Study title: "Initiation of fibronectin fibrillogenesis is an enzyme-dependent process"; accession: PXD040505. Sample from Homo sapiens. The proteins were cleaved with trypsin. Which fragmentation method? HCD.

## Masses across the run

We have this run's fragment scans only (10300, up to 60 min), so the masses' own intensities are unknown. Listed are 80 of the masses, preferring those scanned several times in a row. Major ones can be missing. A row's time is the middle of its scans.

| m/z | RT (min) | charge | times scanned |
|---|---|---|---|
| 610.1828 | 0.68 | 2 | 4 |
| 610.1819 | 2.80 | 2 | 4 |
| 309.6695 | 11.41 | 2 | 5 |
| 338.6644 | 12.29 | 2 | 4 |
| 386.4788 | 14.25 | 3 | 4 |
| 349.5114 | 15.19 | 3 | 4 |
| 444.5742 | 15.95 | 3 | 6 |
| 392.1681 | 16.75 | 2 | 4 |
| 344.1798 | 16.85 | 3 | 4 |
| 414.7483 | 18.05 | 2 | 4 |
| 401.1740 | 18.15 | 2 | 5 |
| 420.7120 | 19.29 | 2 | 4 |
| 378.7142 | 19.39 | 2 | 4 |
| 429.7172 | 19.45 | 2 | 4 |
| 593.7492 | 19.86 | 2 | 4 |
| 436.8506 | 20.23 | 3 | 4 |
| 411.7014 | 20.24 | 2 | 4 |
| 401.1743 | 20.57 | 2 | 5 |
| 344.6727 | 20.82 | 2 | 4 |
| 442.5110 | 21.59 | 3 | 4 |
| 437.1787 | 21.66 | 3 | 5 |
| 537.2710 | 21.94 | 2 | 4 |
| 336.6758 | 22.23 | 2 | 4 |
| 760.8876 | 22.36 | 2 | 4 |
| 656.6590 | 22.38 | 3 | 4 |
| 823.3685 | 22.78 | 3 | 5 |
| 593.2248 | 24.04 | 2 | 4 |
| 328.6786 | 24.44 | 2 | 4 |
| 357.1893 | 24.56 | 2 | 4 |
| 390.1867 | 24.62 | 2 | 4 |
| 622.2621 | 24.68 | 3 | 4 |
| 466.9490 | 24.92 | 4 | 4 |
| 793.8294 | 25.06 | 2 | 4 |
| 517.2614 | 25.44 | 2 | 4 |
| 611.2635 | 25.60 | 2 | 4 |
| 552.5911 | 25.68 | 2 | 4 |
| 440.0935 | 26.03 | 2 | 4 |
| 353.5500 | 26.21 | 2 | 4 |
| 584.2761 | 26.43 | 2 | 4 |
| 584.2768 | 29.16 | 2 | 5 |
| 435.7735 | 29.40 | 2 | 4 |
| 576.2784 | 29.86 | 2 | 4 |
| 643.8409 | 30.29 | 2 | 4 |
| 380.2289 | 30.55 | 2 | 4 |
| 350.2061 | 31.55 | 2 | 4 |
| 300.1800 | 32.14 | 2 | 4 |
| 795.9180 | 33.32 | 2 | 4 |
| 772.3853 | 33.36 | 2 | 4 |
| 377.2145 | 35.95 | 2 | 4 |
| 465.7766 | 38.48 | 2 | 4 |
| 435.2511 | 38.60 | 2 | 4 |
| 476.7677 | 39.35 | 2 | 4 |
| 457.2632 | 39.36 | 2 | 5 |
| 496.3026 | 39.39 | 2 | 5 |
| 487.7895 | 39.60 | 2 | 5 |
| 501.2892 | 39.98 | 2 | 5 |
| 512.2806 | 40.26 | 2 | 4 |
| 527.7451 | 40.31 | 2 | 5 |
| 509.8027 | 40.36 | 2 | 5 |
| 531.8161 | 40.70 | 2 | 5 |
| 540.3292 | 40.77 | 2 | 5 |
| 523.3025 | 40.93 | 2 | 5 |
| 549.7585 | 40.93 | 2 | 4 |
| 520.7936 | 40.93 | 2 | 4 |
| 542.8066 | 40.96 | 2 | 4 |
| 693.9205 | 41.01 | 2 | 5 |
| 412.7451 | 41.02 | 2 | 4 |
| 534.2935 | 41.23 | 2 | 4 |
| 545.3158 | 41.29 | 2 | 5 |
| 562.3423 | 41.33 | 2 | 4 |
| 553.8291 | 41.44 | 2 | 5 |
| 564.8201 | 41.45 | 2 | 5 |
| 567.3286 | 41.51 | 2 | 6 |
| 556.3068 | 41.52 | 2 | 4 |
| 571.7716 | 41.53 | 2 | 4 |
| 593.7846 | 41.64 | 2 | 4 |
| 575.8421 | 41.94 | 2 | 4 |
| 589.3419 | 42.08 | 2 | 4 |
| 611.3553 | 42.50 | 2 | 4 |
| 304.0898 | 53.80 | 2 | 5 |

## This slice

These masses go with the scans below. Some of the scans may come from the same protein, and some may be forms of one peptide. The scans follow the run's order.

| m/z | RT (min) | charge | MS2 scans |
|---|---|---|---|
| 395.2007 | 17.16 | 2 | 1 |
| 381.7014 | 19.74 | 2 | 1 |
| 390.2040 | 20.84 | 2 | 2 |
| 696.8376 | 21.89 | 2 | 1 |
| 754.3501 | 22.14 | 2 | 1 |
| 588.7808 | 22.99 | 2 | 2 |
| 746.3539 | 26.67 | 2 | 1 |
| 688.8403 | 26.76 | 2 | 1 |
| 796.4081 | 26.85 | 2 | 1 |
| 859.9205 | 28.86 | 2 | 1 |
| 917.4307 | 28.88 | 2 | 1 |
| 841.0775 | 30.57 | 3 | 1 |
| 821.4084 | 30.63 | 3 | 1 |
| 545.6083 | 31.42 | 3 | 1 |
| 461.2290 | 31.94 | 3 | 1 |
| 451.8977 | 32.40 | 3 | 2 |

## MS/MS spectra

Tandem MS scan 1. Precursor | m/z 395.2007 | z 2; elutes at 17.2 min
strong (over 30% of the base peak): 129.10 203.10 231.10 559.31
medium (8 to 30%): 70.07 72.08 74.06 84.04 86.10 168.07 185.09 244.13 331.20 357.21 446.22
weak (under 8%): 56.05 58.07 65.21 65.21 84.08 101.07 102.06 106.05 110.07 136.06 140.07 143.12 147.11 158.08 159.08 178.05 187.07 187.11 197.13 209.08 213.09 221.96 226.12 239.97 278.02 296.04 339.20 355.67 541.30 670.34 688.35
Leading candidate: TEIDKPS
Assignment confidence: 0.99
Protein: Fibronectin (FN1, P02751)
Annotation: immonium P (70.07), a1 (74.06), immonium E-H2O (84.04), immonium K-NH3 (84.08), immonium L/I (86.10), immonium E (102.06), y1 (106.05), y2-H2O (185.09), y2 (203.10), b2-H2O (213.09), b2 (231.10), internal-DK (244.13), y3 (331.20), internal-IDK (357.21), y4 (446.22), y5-H2O (541.30), y5 (559.31), y6-H2O (670.34), y6 (688.35)

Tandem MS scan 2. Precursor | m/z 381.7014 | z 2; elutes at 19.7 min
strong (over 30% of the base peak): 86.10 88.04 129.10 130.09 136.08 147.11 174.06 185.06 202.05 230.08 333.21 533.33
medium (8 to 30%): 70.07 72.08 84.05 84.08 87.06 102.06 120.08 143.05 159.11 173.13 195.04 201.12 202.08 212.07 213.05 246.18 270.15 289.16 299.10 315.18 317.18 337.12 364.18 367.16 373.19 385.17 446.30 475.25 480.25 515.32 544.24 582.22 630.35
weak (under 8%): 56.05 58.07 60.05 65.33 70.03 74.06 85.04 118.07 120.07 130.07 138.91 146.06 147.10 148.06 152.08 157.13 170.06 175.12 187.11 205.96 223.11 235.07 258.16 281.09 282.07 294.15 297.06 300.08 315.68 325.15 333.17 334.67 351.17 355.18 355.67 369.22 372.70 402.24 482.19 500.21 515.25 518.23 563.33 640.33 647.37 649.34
Leading candidate: DNSISVK
Assignment confidence: 0.99
Protein: Fibronectin (FN1, P02751)
Annotation: immonium S (60.05), immonium V (72.08), immonium K-NH3 (84.08), immonium L/I (86.10), immonium N (87.06), a1 (88.04), y1-H2O (129.10), y1-NH3 (130.09), y1 (147.11), internal-SV-CO (159.11), internal-SI-CO (173.13), internal-SV (187.11), internal-SI (201.12), a2 (202.08), b2-H2O (212.07), b2-NH3 (213.05), b2 (230.08), y2 (246.18), y5-H2O^2 (258.16), b3-H2O (299.10), b3-NH3 (300.08), y6-H2O^2 (315.18), y6-NH3^2 (315.68), y3 (333.21), precursor-H2O^2 (372.70), precursor-NH3^2 (373.19), y4 (446.30), y5-H2O (515.32), y5 (533.33), y6-NH3 (630.35)

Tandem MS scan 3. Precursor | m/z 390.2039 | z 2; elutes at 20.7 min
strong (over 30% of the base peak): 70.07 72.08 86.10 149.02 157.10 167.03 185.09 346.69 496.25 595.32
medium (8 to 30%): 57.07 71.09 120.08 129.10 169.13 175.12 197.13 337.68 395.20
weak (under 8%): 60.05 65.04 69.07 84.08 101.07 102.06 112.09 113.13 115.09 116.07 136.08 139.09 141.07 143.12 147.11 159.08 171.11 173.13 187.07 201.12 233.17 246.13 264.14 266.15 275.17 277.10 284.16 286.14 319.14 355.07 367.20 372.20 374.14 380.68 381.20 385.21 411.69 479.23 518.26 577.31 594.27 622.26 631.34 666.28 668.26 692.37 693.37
Leading candidate: SPVTGYR
Assignment confidence: 0.98
Protein: Fibronectin (FN1, P02751)
Annotation: a1 (60.05), immonium P (70.07), immonium V (72.08), immonium R-NH3 (112.09), immonium Y (136.08), internal-TG-H2O (141.07), a2 (157.10), internal-TG (159.08), internal-PV-CO (169.13), internal-VT-CO (173.13), y1 (175.12), b2 (185.09), internal-PV (197.13), internal-VT (201.12), b3-H2O (266.15), b3 (284.16), y6-H2O^2 (337.68), y6^2 (346.69), b4-H2O (367.20), precursor-H2O^2 (381.20), b4 (385.21), y3 (395.20), y4-NH3 (479.23), y4 (496.25), y5-H2O (577.31), y5 (595.32), y6 (692.37)

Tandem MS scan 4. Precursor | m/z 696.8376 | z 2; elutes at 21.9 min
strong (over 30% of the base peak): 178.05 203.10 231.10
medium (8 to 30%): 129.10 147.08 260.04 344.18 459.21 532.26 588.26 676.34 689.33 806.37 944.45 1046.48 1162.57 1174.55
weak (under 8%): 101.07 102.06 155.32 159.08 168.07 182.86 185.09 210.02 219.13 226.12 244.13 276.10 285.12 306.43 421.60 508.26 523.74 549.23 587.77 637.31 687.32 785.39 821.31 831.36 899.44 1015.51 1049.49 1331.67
Relative to scan 1, this peptide measures about 603.27 Da heavier. The peaks in common include that scan's b2. Moved by the same mass: that scan's y2 to 806.37 (y7 here), y4 to 1049.49 (y9 here), y5 to 1162.57 (y10 here).
Leading candidate: TEIDKPSQM(ox)QVT
Assignment confidence: 0.98
Protein: Fibronectin (FN1, P02751)
Annotation: immonium Q (101.07), y1-H2O (102.06), internal-PS (185.09), a2 (203.10), y2 (219.13), b2 (231.10), internal-DK (244.13), internal-QM(ox) (276.10), b3 (344.18), b4 (459.21), b9^2 (523.74), b10^2 (587.77), b11^2 (637.31), y7 (806.37), b8 (899.44), b9 (1046.48), y9 (1049.49), y10 (1162.57), b10 (1174.55)

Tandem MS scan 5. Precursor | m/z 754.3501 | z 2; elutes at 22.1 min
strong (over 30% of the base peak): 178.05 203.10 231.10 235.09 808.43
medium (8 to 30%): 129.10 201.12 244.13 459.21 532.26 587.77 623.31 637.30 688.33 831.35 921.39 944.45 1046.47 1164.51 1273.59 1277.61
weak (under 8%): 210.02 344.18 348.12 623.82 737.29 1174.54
Relative to scan 4, this peptide measures about 115.03 Da heavier. Recurring here: that scan's b2, b3, b4, b9, b10, b10^2 and b11^2. Moved by the same mass: that scan's y7 to 921.39 (y8 here), y9 to 1164.51 (y10 here), y10 to 1277.61 (y11 here).
Leading candidate: TEIDKPSQM(ox)QVTD
Assignment confidence: 0.85
Competing matches: TEIDKP(ox)SQMQVTD - 0.15
These differ only in where the modification sits.
Protein: Fibronectin (FN1, P02751)
Annotation, taking the likeliest candidate: internal-VT (201.12), a2 (203.10), b2 (231.10), y2 (235.09), internal-DK (244.13), b3 (344.18), b4 (459.21), b10^2 (587.77), b11^2 (637.30), y8 (921.39), b9 (1046.47), y10 (1164.51), b10 (1174.54), b11 (1273.59), y11 (1277.61)

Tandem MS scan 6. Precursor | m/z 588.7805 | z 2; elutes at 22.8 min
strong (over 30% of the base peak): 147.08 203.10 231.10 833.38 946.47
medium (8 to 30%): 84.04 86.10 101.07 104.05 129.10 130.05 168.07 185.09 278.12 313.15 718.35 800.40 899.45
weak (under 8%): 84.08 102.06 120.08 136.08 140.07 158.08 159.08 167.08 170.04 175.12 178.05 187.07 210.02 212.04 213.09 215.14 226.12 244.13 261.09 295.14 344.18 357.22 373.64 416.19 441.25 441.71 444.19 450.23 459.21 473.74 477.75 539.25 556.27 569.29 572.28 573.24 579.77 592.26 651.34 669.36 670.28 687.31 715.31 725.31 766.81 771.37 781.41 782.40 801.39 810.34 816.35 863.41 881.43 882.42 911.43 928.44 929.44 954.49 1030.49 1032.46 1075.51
Relative to scan 1, this peptide measures about 387.16 Da heavier. The peaks in common include that scan's b2. Moved by the same mass: scan 1's y3 to 718.35 (y6 here), y4 to 833.38 (y7 here), y5 to 946.47 (y8 here), y6 to 1075.51 (y9 here).
Leading candidate: TEIDKPSQMQ
Assignment confidence: 0.99
Protein: Fibronectin (FN1, P02751)
Annotation: immonium E-H2O (84.04), immonium K-NH3 (84.08), immonium L/I (86.10), immonium Q (101.07), immonium E (102.06), immonium M (104.05), y1-NH3 (130.05), y1 (147.08), internal-PS-H2O (167.08), internal-PS (185.09), a2 (203.10), b2-H2O (213.09), b2 (231.10), internal-DK (244.13), y2-NH3 (261.09), y2 (278.12), internal-PSQ-H2O (295.14), internal-PSQ (313.15), b3 (344.18), internal-KPSQ (441.25), b8-NH3^2 (441.71), internal-PSQM (444.19), b8^2 (450.23), b4 (459.21), y8^2 (473.74), b5-H2O (569.29), precursor-H2O^2 (579.77), y6 (718.35), y7-NH3 (816.35), y7 (833.38), b8-H2O (881.43), b8-NH3 (882.42), b8 (899.45), y8-NH3 (929.44), y8 (946.47), b9 (1030.49), y9 (1075.51)

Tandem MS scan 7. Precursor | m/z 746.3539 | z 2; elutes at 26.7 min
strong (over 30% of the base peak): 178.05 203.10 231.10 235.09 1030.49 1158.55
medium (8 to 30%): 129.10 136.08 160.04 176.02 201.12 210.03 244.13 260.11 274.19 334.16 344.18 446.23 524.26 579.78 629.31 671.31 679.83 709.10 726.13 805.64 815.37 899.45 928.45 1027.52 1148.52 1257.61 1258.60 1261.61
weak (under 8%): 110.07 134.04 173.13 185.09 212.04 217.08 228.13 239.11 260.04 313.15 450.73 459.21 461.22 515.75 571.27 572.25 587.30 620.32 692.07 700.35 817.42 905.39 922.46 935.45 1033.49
Relative to scan 5, the neutral mass is about 15.99 Da lighter. The peaks in common include scan 5's b2, b3, b4 and y2. Shifted by that mass, divided by the ion's charge: scan 5's b9 to 1030.49, b10 to 1158.55, b10^2 to 579.78, b11 to 1257.61, b11^2 to 629.31.
Leading candidate: TEIDKPSQMQVTD
Assignment confidence: 0.99
Protein: Fibronectin (FN1, P02751)
Annotation: y1 (134.04), internal-VT-CO (173.13), internal-PS (185.09), internal-VT (201.12), a2 (203.10), y2-H2O (217.08), internal-QV (228.13), b2 (231.10), y2 (235.09), internal-DK (244.13), internal-QM (260.11), internal-PSQ (313.15), y3 (334.16), b3 (344.18), b4 (459.21), b9^2 (515.75), b10-NH3^2 (571.27), b10^2 (579.78), b5 (587.30), b11^2 (629.31), b12-NH3^2 (671.31), b12^2 (679.83), b8 (899.45), y8 (905.39), b9 (1030.49), y9 (1033.49), y10 (1148.52), b10 (1158.55), b11 (1257.61), y11 (1261.61)

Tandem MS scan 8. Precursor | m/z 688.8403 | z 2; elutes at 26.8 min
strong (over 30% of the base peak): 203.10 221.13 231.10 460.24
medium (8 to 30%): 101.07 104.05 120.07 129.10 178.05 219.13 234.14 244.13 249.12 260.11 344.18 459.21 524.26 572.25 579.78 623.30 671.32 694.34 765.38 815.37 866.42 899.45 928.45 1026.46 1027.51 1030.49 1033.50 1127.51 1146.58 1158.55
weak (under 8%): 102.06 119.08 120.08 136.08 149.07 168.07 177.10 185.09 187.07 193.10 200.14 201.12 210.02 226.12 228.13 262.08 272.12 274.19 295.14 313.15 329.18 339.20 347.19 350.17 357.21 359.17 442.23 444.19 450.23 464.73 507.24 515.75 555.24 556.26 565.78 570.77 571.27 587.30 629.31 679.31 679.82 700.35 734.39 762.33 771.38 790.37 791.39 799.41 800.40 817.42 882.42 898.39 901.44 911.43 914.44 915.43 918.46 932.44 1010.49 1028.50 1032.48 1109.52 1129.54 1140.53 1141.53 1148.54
Compared with scan 4, the neutral mass is about 15.99 Da lighter. Shared peaks include scan 4's b2, b3, b4, b8 and y2. Moved by the same mass, divided by the ion's charge: that scan's b9 to 1030.49, b9^2 to 515.75, b10 to 1158.55, b10^2 to 579.78, b11^2 to 629.31.
Leading candidate: TEIDKPSQMQVT
Assignment confidence: 0.99
Protein: Fibronectin (FN1, P02751)
Annotation: immonium Q (101.07), y1-H2O (102.06), immonium M (104.05), y1 (120.07), internal-PS (185.09), internal-QV-CO (200.14), y2-H2O (201.12), a2 (203.10), y2 (219.13), internal-QV (228.13), b2 (231.10), internal-DK (244.13), internal-QM (260.11), internal-PSQ-H2O (295.14), internal-PSQ (313.15), y3-H2O (329.18), b3 (344.18), y3 (347.19), internal-IDK (357.21), internal-MQV (359.17), internal-PSQM (444.19), b8^2 (450.23), b4 (459.21), b9-NH3^2 (507.24), b9^2 (515.75), b10-H2O^2 (570.77), b10-NH3^2 (571.27), internal-PSQMQ (572.25), b10^2 (579.78), b5 (587.30), b11^2 (629.31), internal-PSQMQV (671.32), b7 (771.38), y7 (790.37), b8-NH3 (882.42), b8 (899.45), y8-NH3 (901.44), y8 (918.46), b9 (1030.49), y9 (1033.50), y10-NH3 (1129.54), b10-H2O (1140.53), b10-NH3 (1141.53), y10 (1146.58), b10 (1158.55)

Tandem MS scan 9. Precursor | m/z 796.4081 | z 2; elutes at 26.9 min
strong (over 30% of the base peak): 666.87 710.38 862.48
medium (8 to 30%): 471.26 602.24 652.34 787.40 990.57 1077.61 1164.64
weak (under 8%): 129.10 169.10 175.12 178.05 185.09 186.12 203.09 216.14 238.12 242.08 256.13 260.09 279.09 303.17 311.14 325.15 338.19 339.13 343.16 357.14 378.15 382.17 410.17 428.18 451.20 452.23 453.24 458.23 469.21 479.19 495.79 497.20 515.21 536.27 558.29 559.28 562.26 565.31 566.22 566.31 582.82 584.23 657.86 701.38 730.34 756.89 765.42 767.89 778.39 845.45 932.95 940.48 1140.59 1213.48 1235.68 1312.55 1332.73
Leading candidate: GDSPASSKPISINYR
Assignment confidence: 0.99
Protein: Fibronectin (FN1, P02751)
Annotation: internal-PA (169.10), y1 (175.12), internal-SPA-H2O (238.12), b3-H2O (242.08), internal-SPA (256.13), b3 (260.09), internal-SSK (303.17), y2 (338.19), b4-H2O (339.13), internal-SPAS (343.16), b4 (357.14), b5-H2O (410.17), b5 (428.18), y3 (452.23), internal-PASSK (471.26), y8^2 (495.79), b6-H2O (497.20), b6 (515.21), y4 (565.31), y10^2 (582.82), b7-H2O (584.23), b7 (602.24), y5 (652.34), y12-H2O^2 (657.86), y12^2 (666.87), y13-H2O^2 (701.38), y13^2 (710.38), b8 (730.34), y6 (765.42), y14^2 (767.89), precursor-H2O^2 (787.40), y7-NH3 (845.45), y7 (862.48), b10 (940.48), y8 (990.57), y9 (1077.61), b12 (1140.59), y10 (1164.64), y11 (1235.68), y12 (1332.73)

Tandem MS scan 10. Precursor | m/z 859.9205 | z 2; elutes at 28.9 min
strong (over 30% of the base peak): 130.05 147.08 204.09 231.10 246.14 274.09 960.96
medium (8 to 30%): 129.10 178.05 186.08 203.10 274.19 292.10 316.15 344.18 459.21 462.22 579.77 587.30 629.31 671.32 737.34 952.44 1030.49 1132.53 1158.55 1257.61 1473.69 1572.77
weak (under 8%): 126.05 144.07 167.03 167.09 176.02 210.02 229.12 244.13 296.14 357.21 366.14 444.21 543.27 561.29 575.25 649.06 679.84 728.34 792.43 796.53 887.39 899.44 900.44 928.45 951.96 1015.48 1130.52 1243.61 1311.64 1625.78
Against scan 7, the neutral mass is about 227.13 Da heavier. Recurring here: that scan's b5, b8, b9, b10, b10^2, b11, b11^2 and b12^2. Shifted by that mass: that scan's y2 to 462.22 (y4 here), y3 to 561.29 (y5 here), y8 to 1132.53 (y10 here).
Leading candidate: TEIDKPSQMQVTDVQ
Assignment confidence: 0.99
Protein: Fibronectin (FN1, P02751)
Annotation: y1-NH3 (130.05), y1 (147.08), a2 (203.10), y2-NH3 (229.12), b2 (231.10), internal-DK (244.13), y2 (246.14), internal-VTD (316.15), b3 (344.18), internal-IDK (357.21), y4-H2O (444.21), b4 (459.21), y4 (462.22), y5-H2O (543.27), y5 (561.29), b10^2 (579.77), b5 (587.30), b11^2 (629.31), b12-NH3^2 (671.32), b12^2 (679.84), b13-H2O^2 (728.34), b13^2 (737.34), b8 (899.44), b8+i (900.44), b9 (1030.49), y10 (1132.53), b10 (1158.55), y11-NH3 (1243.61), b11 (1257.61), b13 (1473.69), b14 (1572.77)

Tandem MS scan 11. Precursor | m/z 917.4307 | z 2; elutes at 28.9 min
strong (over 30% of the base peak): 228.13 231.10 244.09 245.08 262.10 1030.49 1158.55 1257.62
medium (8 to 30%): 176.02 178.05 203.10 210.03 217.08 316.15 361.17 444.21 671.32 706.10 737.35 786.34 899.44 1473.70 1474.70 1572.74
Compared with scan 10, the neutral mass is about 115.02 Da heavier. The peaks in common include scan 10's b2, b8, b9, b10, b11, b13, b13^2 and b14. Moved by the same mass: that scan's y1 to 262.10 (y2 here), y2 to 361.17 (y3 here).
Leading candidate: TEIDKPSQMQVTDVQD
Assignment confidence: 0.90
Protein: Fibronectin (FN1, P02751)
Annotation: a2 (203.10), internal-TD (217.08), internal-QV (228.13), b2 (231.10), y2-H2O (244.09), y2-NH3 (245.08), y2 (262.10), internal-VTD (316.15), y3 (361.17), internal-QVTD (444.21), b12-NH3^2 (671.32), b13^2 (737.35), b8 (899.44), b9 (1030.49), b10 (1158.55), b11 (1257.62), b13 (1473.70), b13+i (1474.70), b14 (1572.74)

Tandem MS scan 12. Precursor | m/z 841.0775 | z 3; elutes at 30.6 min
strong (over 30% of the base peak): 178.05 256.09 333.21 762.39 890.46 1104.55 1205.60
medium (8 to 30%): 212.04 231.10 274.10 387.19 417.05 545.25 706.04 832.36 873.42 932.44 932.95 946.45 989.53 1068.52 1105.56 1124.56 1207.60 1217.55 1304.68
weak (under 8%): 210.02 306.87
Leading candidate: (carb)-TEIDKPSQM(ox)QVTDVQDNSISVK
Assignment confidence: 0.70
Competing matches: (carb)-TEIDKP(ox)SQMQVTDVQDNSISVK - 0.15
These differ only in where the modification sits.
Protein: Fibronectin (FN1, P02751)
Annotation, taking the likeliest candidate: b2-H2O (256.09), b2 (274.10), y3 (333.21), b3 (387.19), b9^2 (545.25), y7 (762.39), y8-NH3 (873.42), y8 (890.46), y17^2 (946.45), y9 (989.53), y10 (1104.55), y20^2 (1124.56), y11 (1205.60), b10 (1217.55), y12 (1304.68)

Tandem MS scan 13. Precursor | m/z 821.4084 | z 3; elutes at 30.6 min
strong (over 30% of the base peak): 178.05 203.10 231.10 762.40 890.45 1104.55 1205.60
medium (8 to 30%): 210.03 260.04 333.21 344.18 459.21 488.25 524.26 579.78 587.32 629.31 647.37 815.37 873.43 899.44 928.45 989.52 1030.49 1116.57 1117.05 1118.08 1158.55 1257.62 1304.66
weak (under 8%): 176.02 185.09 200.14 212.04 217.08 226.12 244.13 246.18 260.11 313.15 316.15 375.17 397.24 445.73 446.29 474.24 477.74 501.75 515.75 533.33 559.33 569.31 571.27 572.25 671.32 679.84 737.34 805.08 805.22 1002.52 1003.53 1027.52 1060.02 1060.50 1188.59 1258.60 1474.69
Compared with scan 11, this peptide measures about 628.36 Da heavier. The peaks in common include scan 11's b2, b8, b9, b10, b11 and b13^2. Shifted by that mass: scan 11's y2 to 890.45 (y8 here), y3 to 989.52 (y9 here).
Leading candidate: TEIDKPSQMQVTDVQDNSISVK
Assignment confidence: 0.99
Protein: Fibronectin (FN1, P02751)
Annotation: internal-PS (185.09), a2 (203.10), internal-TD (217.08), b2 (231.10), internal-DK (244.13), y2 (246.18), internal-QM (260.11), internal-PSQ (313.15), internal-VTD (316.15), y3 (333.21), b3 (344.18), y8^2 (445.73), y4 (446.29), b4 (459.21), b9^2 (515.75), y5 (533.33), internal-PSQMQ (572.25), b10^2 (579.78), b11^2 (629.31), y6 (647.37), b12-NH3^2 (671.32), b12^2 (679.84), b13^2 (737.34), y7 (762.40), y8-NH3 (873.43), y8 (890.45), b8 (899.44), y9 (989.52), y18^2 (1002.52), b9 (1030.49), y19^2 (1060.02), y10 (1104.55), y20^2 (1116.57), b10 (1158.55), y11 (1205.60), b11 (1257.62), y12 (1304.66)

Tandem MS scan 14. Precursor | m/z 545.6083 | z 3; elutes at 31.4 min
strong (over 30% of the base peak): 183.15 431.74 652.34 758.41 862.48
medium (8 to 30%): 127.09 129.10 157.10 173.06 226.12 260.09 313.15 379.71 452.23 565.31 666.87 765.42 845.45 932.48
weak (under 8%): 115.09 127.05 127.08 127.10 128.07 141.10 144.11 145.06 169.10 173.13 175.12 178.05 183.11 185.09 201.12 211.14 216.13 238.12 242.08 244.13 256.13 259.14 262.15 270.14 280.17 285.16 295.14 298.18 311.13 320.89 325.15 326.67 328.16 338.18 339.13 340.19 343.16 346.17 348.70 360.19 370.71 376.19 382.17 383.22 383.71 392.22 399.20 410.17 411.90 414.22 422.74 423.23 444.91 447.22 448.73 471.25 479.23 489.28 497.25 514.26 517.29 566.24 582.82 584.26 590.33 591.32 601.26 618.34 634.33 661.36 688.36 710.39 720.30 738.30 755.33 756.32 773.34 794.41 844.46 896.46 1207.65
Against scan 9, this peptide measures about 43.00 Da heavier. Shared peaks include that scan's b3, y1, y2, y3, y4, y5, y6 and y7. Shifted by that mass, divided by the ion's charge: scan 9's b8 to 773.34, y8^2 to 517.29, y10 to 1207.65, y12^2 to 688.36.
Leading candidate: GDSPASSK(carb)PISINYR
Assignment confidence: 0.90
Protein: Fibronectin (FN1, P02751)
Annotation: internal-PA-CO (141.10), a2 (145.06), internal-SP-CO (157.10), internal-PA (169.10), b2 (173.06), internal-IS-CO (173.13), y1 (175.12), internal-IS-H2O (183.11), internal-PI-CO (183.15), internal-SP (185.09), internal-IS (201.12), internal-PI (211.14), internal-SPA-H2O (238.12), b3-H2O (242.08), internal-SPA (256.13), internal-SK(carb) (259.14), b3 (260.09), internal-PIS-H2O (280.17), internal-PIS (298.18), y5^2 (326.67), internal-SSK(carb)-H2O (328.16), y2 (338.18), b4-H2O (339.13), internal-SPAS (343.16), internal-SSK(carb) (346.17), y6^2 (383.22), b5-H2O (410.17), y7-H2O^2 (422.74), y7-NH3^2 (423.23), y7^2 (431.74), y3 (452.23), internal-PASSK(carb) (514.26), y8^2 (517.29), y4 (565.31), y5-H2O (634.33), y5 (652.34), y12^2 (688.36), b8-H2O (755.33), b8-NH3 (756.32), y6 (765.42), b8 (773.34), y7-H2O (844.46), y7-NH3 (845.45), y7 (862.48), y10 (1207.65)

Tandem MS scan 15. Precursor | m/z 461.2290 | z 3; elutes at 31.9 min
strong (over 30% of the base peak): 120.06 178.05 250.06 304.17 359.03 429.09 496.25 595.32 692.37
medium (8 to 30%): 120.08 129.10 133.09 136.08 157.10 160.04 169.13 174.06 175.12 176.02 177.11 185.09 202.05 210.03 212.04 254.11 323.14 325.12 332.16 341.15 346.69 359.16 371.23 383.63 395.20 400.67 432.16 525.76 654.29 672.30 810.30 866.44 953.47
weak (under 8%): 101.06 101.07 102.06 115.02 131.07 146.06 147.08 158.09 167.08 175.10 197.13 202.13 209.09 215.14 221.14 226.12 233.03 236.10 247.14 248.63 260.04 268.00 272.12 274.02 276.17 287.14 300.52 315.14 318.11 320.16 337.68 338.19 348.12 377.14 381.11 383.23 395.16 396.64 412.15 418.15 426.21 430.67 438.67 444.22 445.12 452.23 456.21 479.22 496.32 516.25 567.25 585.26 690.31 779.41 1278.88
Against scan 3, this peptide measures about 602.27 Da heavier. The peaks in common include scan 3's y1, y3, y4, y5, y6 and y6^2.
Leading candidate: W(diox)LPSSSPVTGYR
Assignment confidence: 0.90
Protein: Fibronectin (FN1, P02751)
Annotation: immonium Y (136.08), y1-NH3 (158.09), y1 (175.12), y4^2 (248.63), internal-PSS-H2O (254.11), internal-PSS (272.12), a2 (304.17), b2 (332.16), y6-H2O^2 (337.68), y2 (338.19), y6^2 (346.69), internal-PSSS (359.16), y3 (395.20), internal-PSSSP (456.21), y4-NH3 (479.22), y4 (496.25), b4 (516.25), y10^2 (525.76), b5-H2O (585.26), y5 (595.32), b6-H2O (672.30), b6 (690.31), y6 (692.37), y7 (779.41), y8 (866.44), y9 (953.47)

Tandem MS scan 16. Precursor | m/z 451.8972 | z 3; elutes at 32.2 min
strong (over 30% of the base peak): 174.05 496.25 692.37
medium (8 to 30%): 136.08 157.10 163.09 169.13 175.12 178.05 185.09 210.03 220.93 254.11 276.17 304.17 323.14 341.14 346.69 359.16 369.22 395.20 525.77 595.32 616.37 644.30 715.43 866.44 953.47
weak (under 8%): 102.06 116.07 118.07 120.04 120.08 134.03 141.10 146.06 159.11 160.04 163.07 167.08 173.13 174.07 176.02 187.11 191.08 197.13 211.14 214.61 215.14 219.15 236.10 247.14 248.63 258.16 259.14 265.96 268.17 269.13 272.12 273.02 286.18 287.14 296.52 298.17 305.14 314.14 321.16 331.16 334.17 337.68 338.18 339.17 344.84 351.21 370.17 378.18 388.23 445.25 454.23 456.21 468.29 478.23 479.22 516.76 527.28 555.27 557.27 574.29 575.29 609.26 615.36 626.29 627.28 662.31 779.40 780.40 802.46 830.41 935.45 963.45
Compared with scan 15, this peptide measures about 28.00 Da lighter. Recurring here: scan 15's y4^2, y5, y6, y6^2, y7, y8, y9 and y10^2. Moved by the same mass: that scan's b2 to 304.17, b6 to 662.31.
Leading candidate: W(kyn)LPSSSPVTGYR
Assignment confidence: 0.90
Protein: Fibronectin (FN1, P02751)
Annotation: immonium Y (136.08), internal-PS-CO (157.10), a1 (163.09), internal-PS-H2O (167.08), internal-PV-CO (169.13), y1 (175.12), internal-PS (185.09), internal-PV (197.13), internal-LP (211.14), y4^2 (248.63), internal-PSS-H2O (254.11), internal-PSS (272.12), a2 (276.17), internal-LPS (298.17), b2 (304.17), y2-NH3 (321.16), y6-H2O^2 (337.68), y2 (338.18), y6^2 (346.69), internal-PSSS (359.16), y3-NH3 (378.18), y3 (395.20), internal-PSSSP (456.21), y4-NH3 (479.22), y4 (496.25), y10-H2O^2 (516.76), y10^2 (525.77), b5-H2O (557.27), y5 (595.32), b6-H2O (644.30), b6 (662.31), y6 (692.37), y7 (779.40), y8 (866.44), y9-H2O (935.45), y9 (953.47)

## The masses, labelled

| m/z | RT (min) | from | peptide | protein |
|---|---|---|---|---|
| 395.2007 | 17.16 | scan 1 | TEIDKPS | FN1 |
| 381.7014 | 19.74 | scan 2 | DNSISVK | FN1 |
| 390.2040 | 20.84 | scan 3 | SPVTGYR | FN1 |
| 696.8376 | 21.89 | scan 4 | TEIDKPSQM(ox)QVT | FN1 |
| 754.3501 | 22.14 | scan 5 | TEIDKPSQM(ox)QVTD (site uncertain) | FN1 |
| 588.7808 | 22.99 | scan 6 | TEIDKPSQMQ | FN1 |
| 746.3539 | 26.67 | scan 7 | TEIDKPSQMQVTD | FN1 |
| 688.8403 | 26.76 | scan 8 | TEIDKPSQMQVT | FN1 |
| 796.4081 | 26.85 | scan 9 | GDSPASSKPISINYR | FN1 |
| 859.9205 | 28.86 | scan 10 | TEIDKPSQMQVTDVQ | FN1 |
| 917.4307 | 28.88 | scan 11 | TEIDKPSQMQVTDVQD | FN1 |
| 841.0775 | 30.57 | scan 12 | (carb)-TEIDKPSQM(ox)QVTDVQDNSISVK (site uncertain) | FN1 |
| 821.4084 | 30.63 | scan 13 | TEIDKPSQMQVTDVQDNSISVK | FN1 |
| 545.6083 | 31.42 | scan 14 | GDSPASSK(carb)PISINYR | FN1 |
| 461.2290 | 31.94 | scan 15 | W(diox)LPSSSPVTGYR | FN1 |
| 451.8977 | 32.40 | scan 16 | W(kyn)LPSSSPVTGYR | FN1 |

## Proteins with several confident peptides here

- Scans 1, 2, 3, 4, 5, 6, 7, 8, 9, 10, 11, 12, 13, 14, 15 and 16: 11 peptides of Fibronectin (FN1, P02751). These scans cover residues 1616-1664 of its 2477 residues.